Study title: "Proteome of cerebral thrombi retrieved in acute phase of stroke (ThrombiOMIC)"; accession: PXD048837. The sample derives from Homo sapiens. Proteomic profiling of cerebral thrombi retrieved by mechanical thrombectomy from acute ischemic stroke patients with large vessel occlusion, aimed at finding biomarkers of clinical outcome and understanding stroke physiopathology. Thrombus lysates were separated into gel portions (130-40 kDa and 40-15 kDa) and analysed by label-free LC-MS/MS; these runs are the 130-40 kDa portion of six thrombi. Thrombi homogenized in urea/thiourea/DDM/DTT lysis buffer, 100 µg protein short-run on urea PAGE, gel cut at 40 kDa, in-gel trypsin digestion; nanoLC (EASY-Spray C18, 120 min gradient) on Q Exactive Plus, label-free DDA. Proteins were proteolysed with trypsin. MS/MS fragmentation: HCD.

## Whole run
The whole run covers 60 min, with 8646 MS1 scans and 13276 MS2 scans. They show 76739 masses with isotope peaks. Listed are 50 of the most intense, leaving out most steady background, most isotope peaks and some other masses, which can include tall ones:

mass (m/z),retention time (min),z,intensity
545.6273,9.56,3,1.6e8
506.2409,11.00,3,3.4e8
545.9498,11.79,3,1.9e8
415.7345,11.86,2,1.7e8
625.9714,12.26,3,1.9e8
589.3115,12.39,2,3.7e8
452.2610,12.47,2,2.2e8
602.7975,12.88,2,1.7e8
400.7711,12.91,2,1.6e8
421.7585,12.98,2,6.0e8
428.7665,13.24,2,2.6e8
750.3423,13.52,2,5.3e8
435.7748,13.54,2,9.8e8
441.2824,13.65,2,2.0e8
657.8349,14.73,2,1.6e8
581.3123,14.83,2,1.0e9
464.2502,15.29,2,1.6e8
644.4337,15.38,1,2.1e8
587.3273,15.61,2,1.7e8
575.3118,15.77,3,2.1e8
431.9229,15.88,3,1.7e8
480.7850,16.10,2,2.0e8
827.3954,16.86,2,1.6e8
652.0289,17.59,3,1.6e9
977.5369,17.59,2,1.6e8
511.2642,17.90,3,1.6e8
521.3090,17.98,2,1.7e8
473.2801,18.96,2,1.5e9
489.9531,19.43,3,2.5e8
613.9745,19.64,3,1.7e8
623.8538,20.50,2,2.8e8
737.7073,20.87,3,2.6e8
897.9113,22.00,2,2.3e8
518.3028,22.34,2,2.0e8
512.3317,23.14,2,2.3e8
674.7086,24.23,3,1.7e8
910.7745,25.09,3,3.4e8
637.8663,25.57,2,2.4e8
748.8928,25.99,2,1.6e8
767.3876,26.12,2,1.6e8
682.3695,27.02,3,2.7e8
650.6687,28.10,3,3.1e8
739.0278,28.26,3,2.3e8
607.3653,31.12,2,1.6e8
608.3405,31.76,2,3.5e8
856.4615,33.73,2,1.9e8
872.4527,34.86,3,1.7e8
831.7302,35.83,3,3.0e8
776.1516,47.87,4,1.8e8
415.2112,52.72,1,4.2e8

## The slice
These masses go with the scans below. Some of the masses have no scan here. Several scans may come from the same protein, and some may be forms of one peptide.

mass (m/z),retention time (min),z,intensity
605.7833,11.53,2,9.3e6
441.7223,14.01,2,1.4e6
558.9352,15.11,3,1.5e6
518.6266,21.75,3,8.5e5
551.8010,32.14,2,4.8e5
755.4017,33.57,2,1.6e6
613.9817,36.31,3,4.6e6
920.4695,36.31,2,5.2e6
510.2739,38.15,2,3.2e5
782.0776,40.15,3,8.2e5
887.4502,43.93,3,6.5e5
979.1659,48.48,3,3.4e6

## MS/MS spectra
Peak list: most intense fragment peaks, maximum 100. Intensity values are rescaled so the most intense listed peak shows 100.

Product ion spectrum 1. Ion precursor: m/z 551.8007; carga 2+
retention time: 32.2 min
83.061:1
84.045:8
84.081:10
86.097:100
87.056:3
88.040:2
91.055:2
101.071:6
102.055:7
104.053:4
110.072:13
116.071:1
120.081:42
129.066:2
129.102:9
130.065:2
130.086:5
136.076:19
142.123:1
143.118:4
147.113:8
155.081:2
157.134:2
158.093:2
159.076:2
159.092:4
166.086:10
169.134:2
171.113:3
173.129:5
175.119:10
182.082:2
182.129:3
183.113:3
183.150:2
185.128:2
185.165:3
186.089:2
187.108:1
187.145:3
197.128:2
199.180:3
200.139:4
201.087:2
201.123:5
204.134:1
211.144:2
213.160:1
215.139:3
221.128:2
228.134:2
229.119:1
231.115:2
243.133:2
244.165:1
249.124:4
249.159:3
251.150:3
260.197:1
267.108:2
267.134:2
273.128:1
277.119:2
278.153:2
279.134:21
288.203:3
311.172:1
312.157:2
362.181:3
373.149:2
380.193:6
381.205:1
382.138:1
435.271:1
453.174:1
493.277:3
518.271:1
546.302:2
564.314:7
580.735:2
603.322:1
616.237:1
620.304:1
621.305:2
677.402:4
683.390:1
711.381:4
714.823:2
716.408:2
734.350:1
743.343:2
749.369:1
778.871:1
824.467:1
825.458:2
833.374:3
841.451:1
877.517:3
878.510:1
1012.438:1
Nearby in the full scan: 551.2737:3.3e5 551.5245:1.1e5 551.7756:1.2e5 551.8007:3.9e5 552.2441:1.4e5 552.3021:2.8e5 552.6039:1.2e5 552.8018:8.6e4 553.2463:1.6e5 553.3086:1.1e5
Likeliest peptide: EIHLAFLPY
Probability correct: 0.75
Peak labels: E-H2O immonium 84.045, L/I immonium 86.097, a1+ 102.055, H immonium 110.072, F immonium 120.081, Y immonium 136.076, internal LA-CO 157.134, y1+ 182.082, internal LP-CO 183.150, internal LA 185.128, internal LP 211.144, a2+ 215.139, b2+ 243.133, internal IH 251.150, y2+ 279.134, b3-H2O+ 362.181, b3+ 380.193, internal IHLA 435.271, b4+ 493.277, b5-H2O+ 546.302, b5+ 564.314, a6+ 683.390, b6+ 711.381, b7+ 824.467

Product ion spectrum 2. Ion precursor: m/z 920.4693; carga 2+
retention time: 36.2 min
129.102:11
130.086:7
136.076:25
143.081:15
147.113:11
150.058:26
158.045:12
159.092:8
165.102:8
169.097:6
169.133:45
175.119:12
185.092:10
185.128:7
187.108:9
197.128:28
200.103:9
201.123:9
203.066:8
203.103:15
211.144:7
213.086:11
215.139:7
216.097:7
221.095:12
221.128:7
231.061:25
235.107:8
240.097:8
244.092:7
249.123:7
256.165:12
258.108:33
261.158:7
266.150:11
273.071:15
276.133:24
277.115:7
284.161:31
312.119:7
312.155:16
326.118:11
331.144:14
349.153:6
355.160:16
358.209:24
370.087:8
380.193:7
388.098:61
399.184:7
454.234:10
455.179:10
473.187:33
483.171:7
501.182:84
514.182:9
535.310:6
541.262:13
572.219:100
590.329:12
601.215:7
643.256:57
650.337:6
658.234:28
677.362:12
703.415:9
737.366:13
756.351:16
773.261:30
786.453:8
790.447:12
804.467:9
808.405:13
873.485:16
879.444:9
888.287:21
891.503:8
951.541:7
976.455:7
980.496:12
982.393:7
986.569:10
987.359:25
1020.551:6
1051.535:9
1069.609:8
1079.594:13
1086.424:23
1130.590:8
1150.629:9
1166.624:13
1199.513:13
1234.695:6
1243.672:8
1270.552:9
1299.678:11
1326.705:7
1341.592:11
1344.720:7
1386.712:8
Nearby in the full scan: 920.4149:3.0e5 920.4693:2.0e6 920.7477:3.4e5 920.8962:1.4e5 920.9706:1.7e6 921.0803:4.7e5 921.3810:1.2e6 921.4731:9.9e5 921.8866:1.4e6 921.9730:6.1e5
Likeliest peptide: AADPVSPLLHELTFQAM
Probability correct: 0.90
Peak labels: b2+ 143.081, y1+ 150.058, y2+ 221.095, b3-H2O+ 240.097, b3+ 258.108, y3-H2O+ 331.144, y3+ 349.153, b4+ 355.160, b5+ 454.234, b6+ 541.262, y11++ 650.337, y8+ 976.455, b11+ 1130.590, b12+ 1243.672, y11+ 1299.678, b13-H2O+ 1326.705, b13+ 1344.720, y12+ 1386.712

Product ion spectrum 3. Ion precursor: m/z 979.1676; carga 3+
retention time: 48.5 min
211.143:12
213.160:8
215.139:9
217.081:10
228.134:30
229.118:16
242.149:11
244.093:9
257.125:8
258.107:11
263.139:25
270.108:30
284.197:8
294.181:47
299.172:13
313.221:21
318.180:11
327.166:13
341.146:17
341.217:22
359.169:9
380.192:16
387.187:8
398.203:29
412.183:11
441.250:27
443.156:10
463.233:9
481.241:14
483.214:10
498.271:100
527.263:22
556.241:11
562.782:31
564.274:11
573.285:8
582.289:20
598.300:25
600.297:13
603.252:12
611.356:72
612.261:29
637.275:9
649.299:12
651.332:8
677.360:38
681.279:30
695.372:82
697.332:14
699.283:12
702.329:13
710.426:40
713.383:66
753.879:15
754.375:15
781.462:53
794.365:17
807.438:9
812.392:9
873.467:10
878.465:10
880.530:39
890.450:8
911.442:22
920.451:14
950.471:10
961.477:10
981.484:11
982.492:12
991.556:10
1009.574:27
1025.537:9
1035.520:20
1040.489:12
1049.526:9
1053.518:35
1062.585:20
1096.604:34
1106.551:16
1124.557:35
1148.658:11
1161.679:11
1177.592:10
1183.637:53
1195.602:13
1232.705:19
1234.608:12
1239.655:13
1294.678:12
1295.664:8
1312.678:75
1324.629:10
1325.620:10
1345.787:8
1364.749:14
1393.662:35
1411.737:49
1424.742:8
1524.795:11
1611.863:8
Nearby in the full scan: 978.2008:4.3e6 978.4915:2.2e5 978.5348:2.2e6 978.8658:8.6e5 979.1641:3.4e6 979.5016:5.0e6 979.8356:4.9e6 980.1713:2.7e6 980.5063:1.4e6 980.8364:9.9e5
Likeliest peptide: TGPAATTLPDGAAAESLVESSEVAVIGFFK
Probability correct: 0.99
Peak labels: internal LP 211.143, internal LV 213.160, internal TL 215.139, internal ES 217.081, a3+ 228.134, internal VE 229.118, internal DGA 244.093, internal PDG 270.108, internal AVI 284.197, y2+ 294.181, a4+ 299.172, internal IGF 318.180, b4+ 327.166, internal PDGA 341.146, internal AVIG 341.217, b5-H2O+ 380.192, internal SEVA 387.187, b5+ 398.203, internal PDGAA 412.183, y3+ 441.250, b6-H2O+ 481.241, y4+ 498.271, b7-H2O+ 582.289, b7+ 600.297, y5+ 611.356, b8-H2O+ 695.372, y6+ 710.426, b8+ 713.383, y7+ 781.462, y8+ 880.530, b11+ 982.492, y9-H2O+ 991.556, y9+ 1009.574, b12-H2O+ 1035.520, b12+ 1053.518, y10+ 1096.604, b13-H2O+ 1106.551, b13+ 1124.557, b14-H2O+ 1177.592, y11+ 1183.637, b14+ 1195.602, y12-H2O+ 1294.678, y12-NH3+ 1295.664, y12+ 1312.678, b15+ 1324.629, b16-H2O+ 1393.662, y13+ 1411.737, y15+ 1611.863

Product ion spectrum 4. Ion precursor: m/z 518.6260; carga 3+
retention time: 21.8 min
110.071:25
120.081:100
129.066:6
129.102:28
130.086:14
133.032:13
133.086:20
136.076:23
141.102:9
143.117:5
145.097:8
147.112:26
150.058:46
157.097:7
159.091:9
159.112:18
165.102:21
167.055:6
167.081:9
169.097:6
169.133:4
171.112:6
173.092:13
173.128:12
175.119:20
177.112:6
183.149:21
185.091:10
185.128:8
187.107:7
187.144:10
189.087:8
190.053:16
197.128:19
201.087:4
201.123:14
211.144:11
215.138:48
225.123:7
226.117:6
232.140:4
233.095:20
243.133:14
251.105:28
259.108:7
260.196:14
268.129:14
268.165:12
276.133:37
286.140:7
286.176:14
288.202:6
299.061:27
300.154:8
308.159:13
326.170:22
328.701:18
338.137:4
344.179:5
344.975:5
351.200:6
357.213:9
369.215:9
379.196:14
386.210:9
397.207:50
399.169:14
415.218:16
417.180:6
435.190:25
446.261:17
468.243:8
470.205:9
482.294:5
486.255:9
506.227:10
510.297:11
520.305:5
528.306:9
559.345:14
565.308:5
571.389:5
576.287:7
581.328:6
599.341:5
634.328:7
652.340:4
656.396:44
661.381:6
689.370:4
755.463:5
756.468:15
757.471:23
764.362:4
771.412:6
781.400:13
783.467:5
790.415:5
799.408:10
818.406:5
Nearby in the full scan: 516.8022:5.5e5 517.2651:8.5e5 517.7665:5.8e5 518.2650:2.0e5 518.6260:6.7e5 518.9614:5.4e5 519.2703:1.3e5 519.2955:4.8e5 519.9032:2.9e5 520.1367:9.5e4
Likeliest peptide: INLHSSFVPLGELK
Probability correct: 0.99
Peak labels: H immonium 110.071, F immonium 120.081, y1-H2O+ 129.102, y1-NH3+ 130.086, y1+ 147.112, y2+ 260.196, internal PLG 268.165, internal LGE 300.154, y6++ 328.701, internal PLGE 397.207, y4+ 446.261, y5+ 559.345, b5+ 565.308, b6-H2O+ 634.328, b6+ 652.340, y6+ 656.396, y7+ 755.463, a7+ 771.412, b7-H2O+ 781.400, b7+ 799.408

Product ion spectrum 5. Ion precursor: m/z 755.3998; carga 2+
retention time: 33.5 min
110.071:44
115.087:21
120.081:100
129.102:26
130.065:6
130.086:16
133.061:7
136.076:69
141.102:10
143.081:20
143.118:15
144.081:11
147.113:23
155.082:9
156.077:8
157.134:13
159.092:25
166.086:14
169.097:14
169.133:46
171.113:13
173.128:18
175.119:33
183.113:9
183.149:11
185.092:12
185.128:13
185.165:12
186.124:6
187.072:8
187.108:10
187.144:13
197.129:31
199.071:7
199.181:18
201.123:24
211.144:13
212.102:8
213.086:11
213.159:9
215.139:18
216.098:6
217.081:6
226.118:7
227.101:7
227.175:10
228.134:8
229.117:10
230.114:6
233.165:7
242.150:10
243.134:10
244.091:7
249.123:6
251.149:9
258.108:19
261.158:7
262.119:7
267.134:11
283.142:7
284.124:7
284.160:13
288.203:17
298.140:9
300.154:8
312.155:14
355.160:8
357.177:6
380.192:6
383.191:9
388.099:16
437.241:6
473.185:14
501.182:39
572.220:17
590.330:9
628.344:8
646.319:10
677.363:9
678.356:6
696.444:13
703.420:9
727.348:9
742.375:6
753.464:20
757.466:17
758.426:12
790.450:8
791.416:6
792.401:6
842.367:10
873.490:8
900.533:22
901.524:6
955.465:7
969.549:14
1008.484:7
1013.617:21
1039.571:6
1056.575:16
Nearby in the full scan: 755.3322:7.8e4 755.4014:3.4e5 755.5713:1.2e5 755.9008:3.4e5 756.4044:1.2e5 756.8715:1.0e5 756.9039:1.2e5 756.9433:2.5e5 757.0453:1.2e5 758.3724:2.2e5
Relative to scan 2, this peptide measures about 330.14 Da lighter. The peaks in common include scan 2's b2+, b3+ and b4+. Moved by the same mass: scan 2's y8+ to 646.319 (y5+ here), y11+ to 969.549 (y8+ here), y12+ to 1056.575 (y9+ here).
Likeliest peptide: AADPVSPLLHELTF
Probability correct: 0.85
Peak labels: H immonium 110.071, a2+ 115.087, F immonium 120.081, b2+ 143.081, y1+ 166.086, a3+ 230.114, y2-H2O+ 249.123, b3+ 258.108, y2+ 267.134, internal ADP 284.124, internal PVS 284.160, internal DPV 312.155, b4+ 355.160, internal LHE 380.192, internal ADPV 383.191, internal PLLHE 590.330, y5+ 646.319, y8+ 969.549, y9+ 1056.575

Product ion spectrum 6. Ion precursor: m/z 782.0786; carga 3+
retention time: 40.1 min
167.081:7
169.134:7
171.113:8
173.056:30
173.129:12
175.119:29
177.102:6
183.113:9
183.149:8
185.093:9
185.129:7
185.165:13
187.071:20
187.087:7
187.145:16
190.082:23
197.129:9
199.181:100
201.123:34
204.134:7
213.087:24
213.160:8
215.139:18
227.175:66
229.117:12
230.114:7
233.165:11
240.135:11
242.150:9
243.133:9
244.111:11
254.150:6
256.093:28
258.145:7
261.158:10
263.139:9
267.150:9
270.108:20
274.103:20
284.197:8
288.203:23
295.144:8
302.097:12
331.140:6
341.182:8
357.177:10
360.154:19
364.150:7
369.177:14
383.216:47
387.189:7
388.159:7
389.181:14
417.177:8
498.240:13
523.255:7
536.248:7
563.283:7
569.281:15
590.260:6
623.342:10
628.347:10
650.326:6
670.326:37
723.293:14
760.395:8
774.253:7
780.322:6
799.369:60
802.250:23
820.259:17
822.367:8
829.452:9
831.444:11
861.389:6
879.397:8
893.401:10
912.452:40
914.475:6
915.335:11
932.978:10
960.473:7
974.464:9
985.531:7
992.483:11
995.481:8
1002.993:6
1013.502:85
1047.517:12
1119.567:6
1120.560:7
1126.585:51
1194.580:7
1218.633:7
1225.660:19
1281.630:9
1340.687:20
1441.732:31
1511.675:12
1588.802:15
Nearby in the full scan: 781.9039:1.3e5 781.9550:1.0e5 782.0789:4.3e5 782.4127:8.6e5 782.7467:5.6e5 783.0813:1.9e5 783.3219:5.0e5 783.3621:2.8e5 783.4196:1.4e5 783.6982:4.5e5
Likeliest peptide: LLLGPDFFTDVITIETADHAR
Probability correct: 0.99
Peak labels: internal LG 171.113, y1+ 175.119, internal PD-CO 185.093, internal VI-CO 185.165, internal AD 187.071, internal IT-CO 187.145, internal IT-H2O 197.129, a2+ 199.181, internal PD 213.087, internal VI 213.160, internal IT 215.139, b2+ 227.175, internal IE 243.133, internal FF-CO 267.150, internal GPD 270.108, internal LLG 284.197, internal FF 295.144, internal PDF 360.154, internal FTD 364.150, y3+ 383.216, internal GPDF 417.177, y4+ 498.240, y5+ 569.281, y6+ 670.326, y7+ 799.369, y8+ 912.452, y17++ 974.464, y9-H2O+ 995.481, y18++ 1002.993, y9+ 1013.502, b10+ 1119.567, b10+ 13C 1120.560, y10+ 1126.585, b11+ 1218.633, y11+ 1225.660, y12+ 1340.687, y13+ 1441.732, y14+ 1588.802

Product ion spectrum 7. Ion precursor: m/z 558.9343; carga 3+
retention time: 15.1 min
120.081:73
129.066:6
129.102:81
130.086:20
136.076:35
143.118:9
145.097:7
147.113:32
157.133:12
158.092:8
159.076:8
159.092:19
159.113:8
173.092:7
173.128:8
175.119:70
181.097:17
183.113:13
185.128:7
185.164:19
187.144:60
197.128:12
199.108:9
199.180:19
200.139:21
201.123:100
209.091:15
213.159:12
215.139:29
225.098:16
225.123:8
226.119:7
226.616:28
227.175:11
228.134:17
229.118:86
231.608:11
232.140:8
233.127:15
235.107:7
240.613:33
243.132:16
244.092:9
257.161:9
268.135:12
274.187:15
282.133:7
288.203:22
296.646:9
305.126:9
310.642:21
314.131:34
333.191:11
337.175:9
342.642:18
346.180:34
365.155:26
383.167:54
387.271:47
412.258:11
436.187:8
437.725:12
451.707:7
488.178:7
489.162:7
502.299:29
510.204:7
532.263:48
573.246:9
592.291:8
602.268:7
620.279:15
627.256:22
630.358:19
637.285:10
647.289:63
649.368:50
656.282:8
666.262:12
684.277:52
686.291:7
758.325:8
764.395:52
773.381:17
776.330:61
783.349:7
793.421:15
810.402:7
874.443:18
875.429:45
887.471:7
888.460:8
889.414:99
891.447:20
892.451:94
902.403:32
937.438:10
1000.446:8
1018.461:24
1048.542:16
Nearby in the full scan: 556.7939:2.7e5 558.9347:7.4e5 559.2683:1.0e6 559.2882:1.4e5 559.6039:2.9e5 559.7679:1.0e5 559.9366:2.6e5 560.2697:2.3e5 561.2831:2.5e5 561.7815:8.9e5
Likeliest peptide: HSASPM(ox)GVQDFDIVR
Probability correct: 0.99
Peak labels: F immonium 120.081, y1-NH3+ 158.092, y1+ 175.119, b2+ 225.098, b5-H2O++ 231.608, b5++ 240.613, y2-NH3+ 257.161, y2+ 274.187, b6-H2O++ 305.126, b6++ 314.131, b7++ 342.642, b4-H2O+ 365.155, b4+ 383.167, y3+ 387.271, y7-H2O++ 437.725, y4+ 502.299, b7-CH4SO+ 620.279, b6+ 627.256, y5+ 649.368, a7+ 656.282, b7-H2O+ 666.262, b7+ 684.277, y6+ 764.395, b8+ 783.349, y7-H2O+ 874.443, y7-NH3+ 875.429, y7+ 892.451, y9+ 1048.542
Probable co-eluting peptide: VELEDWNGR, charge 2, m/z 559.27; its peaks: b2+ 229.118, y2+ 232.140, y3+ 346.180, y4+ 532.263, y5+ 647.289, y6+ 776.330, y7+ 889.414, y8+ 1018.461

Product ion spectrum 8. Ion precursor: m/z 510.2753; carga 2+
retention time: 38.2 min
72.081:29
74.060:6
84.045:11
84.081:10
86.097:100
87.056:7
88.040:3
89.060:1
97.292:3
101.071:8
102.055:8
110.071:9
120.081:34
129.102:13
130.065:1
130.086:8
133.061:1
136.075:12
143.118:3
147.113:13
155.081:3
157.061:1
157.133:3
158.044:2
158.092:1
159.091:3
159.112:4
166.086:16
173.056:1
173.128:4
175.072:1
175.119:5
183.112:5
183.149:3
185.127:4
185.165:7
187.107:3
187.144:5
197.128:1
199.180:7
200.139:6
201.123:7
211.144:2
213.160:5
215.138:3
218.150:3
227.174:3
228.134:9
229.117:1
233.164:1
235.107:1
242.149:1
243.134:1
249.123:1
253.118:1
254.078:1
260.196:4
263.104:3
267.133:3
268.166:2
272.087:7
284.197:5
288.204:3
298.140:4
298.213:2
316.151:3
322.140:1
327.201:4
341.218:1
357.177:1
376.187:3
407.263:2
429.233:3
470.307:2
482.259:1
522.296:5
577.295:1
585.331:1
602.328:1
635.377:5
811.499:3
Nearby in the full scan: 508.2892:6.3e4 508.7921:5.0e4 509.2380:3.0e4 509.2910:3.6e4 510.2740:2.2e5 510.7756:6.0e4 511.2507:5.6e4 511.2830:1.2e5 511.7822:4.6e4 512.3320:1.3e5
Likeliest peptide: (fo)-ENLLDFIK
Probability correct: 0.75
Peak labels: E-H2O immonium 84.045, K-NH3 immonium 84.081, L/I immonium 86.097, N immonium 87.056, D immonium 88.040, E immonium 102.055, F immonium 120.081, y1-H2O+ 129.102, y1-NH3+ 130.086, y1+ 147.113, b1+ 158.044, b2-H2O+ 254.078, y2+ 260.196, b2+ 272.087, internal NLL 341.218, a3+ 357.177, internal LDF 376.187, y3+ 407.263, y4+ 522.296, y5+ 635.377

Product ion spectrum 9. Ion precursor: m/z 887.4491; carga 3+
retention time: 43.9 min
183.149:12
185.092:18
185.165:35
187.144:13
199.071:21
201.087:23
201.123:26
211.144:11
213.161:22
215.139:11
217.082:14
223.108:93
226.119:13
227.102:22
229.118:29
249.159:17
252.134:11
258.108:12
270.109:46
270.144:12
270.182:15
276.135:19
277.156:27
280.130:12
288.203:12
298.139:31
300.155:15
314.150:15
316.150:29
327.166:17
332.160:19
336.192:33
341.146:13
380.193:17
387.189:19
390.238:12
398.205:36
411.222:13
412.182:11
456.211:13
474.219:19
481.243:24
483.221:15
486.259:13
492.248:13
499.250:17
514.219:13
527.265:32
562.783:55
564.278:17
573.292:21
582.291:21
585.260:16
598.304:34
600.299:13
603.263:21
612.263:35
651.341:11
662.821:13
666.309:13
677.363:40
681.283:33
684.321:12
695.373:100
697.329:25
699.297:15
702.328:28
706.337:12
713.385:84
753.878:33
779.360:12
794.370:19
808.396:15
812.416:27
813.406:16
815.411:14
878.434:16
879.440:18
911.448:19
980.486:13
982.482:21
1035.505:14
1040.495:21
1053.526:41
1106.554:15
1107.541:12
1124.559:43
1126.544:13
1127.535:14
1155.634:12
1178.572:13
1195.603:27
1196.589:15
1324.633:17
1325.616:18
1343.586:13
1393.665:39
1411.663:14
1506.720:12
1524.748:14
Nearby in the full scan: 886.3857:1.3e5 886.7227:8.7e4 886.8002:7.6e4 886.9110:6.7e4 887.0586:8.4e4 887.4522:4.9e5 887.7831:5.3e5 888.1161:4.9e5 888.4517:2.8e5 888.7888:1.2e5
Relative to scan 3, this peptide measures about 275.16 Da lighter. The peaks in common include that scan's b5+, b7+, b8+, b11+, b12+, b13+, b14+ and b15+. Moved by the same mass: scan 3's y5+ to 336.192 (y3+ here).
Likeliest peptide: TGPAATTLPDGAAAESLVESSEVAVIGF
Probability correct: 0.99
Peak labels: y2+ 223.108, internal GPA 226.119, internal PDG 270.109, internal VAV 270.182, internal VES-H2O 298.139, internal EVA 300.155, internal VES 316.150, b4+ 327.166, y3+ 336.192, internal PDGA 341.146, b5-H2O+ 380.193, internal SEVA 387.189, b5+ 398.205, internal PDGAA 412.182, b6-H2O+ 481.243, internal PDGAAA 483.221, b6+ 499.250, b7-H2O+ 582.291, b7+ 600.299, b8-H2O+ 695.373, b8+ 713.385, b11+ 982.482, b12-H2O+ 1035.505, b12+ 1053.526, b13-H2O+ 1106.554, b13+ 1124.559, b14+ 1195.603, b15+ 1324.633, b16-H2O+ 1393.665, b16+ 1411.663, b17-H2O+ 1506.720, b17+ 1524.748

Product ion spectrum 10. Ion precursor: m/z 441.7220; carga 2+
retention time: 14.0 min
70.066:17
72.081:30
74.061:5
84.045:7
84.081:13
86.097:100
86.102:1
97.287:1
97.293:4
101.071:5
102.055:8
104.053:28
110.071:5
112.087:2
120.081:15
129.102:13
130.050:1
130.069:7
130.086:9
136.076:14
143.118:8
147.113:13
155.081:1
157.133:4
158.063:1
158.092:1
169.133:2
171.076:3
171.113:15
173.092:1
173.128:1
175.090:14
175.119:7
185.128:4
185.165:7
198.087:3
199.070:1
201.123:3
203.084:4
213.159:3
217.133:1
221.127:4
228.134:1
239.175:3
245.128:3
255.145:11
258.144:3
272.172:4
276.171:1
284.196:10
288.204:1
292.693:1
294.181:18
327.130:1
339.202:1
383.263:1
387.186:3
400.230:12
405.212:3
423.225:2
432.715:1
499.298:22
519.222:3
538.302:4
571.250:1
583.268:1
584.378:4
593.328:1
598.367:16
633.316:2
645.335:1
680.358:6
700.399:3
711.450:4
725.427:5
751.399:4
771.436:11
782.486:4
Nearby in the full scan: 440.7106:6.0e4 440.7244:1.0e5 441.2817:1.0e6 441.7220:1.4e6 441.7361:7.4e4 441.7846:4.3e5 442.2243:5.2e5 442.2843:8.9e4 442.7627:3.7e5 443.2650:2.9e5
Likeliest peptide: MASGLEFK
Probability correct: 0.99
Peak labels: E-H2O immonium 84.045, K-NH3 immonium 84.081, L/I immonium 86.097, E immonium 102.055, M immonium 104.053, F immonium 120.081, y1-H2O+ 129.102, y1-NH3+ 130.086, y1+ 147.113, a2+ 175.090, b2+ 203.084, internal SGL 258.144, y2-H2O+ 276.171, y2+ 294.181, internal SGLE 387.186, y3-H2O+ 405.212, y3+ 423.225, precursor-H2O++ 432.715, b6-H2O+ 571.250, y5+ 593.328, y6+ 680.358, y7+ 751.399
Probable co-eluting peptide: VAIVVGAPR, charge 2, m/z 441.28; its peaks: b2+ 171.113, y1+ 175.119, y2+ 272.172, b3+ 284.196, b4+ 383.263, y4+ 400.230, y5+ 499.298, y6+ 598.367, y7+ 711.450, y8+ 782.486

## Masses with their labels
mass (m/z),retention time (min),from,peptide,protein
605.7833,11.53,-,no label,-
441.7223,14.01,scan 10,MASGLEFK,TBXAS1
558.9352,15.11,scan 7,HSASPM(ox)GVQDFDIVR,TBXAS1
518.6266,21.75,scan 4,INLHSSFVPLGELK,EGF
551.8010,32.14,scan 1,EIHLAFLPY (uncertain),"STXBP2, if the peptide is right"
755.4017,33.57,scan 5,AADPVSPLLHELTF,STXBP2
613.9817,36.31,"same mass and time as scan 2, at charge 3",AADPVSPLLHELTFQAM,STXBP2
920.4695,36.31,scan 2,AADPVSPLLHELTFQAM,STXBP2
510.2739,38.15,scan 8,(fo)-ENLLDFIK (uncertain),"P4HB, if the peptide is right"
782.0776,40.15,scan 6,LLLGPDFFTDVITIETADHAR,MVP
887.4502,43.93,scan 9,TGPAATTLPDGAAAESLVESSEVAVIGF,P4HB
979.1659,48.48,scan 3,TGPAATTLPDGAAAESLVESSEVAVIGFFK,P4HB

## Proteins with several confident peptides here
- Scans 2 and 5: 2 peptides of Syntaxin-binding protein 2 (STXBP2, Q15833). These scans cover residues 236-252 of its 593 residues. Scan 1 may belong here too.
- Scans 3 and 9: 2 peptides of Protein disulfide-isomerase (P4HB, P07237). These scans cover residues 133-162 of its 508 residues. Scan 8 may belong here too.
- Scans 7 and 10: 2 peptides of Thromboxane-A synthase (TBXAS1, P24557). These scans cover residues 111-118 and 287-301 of its 533 residues.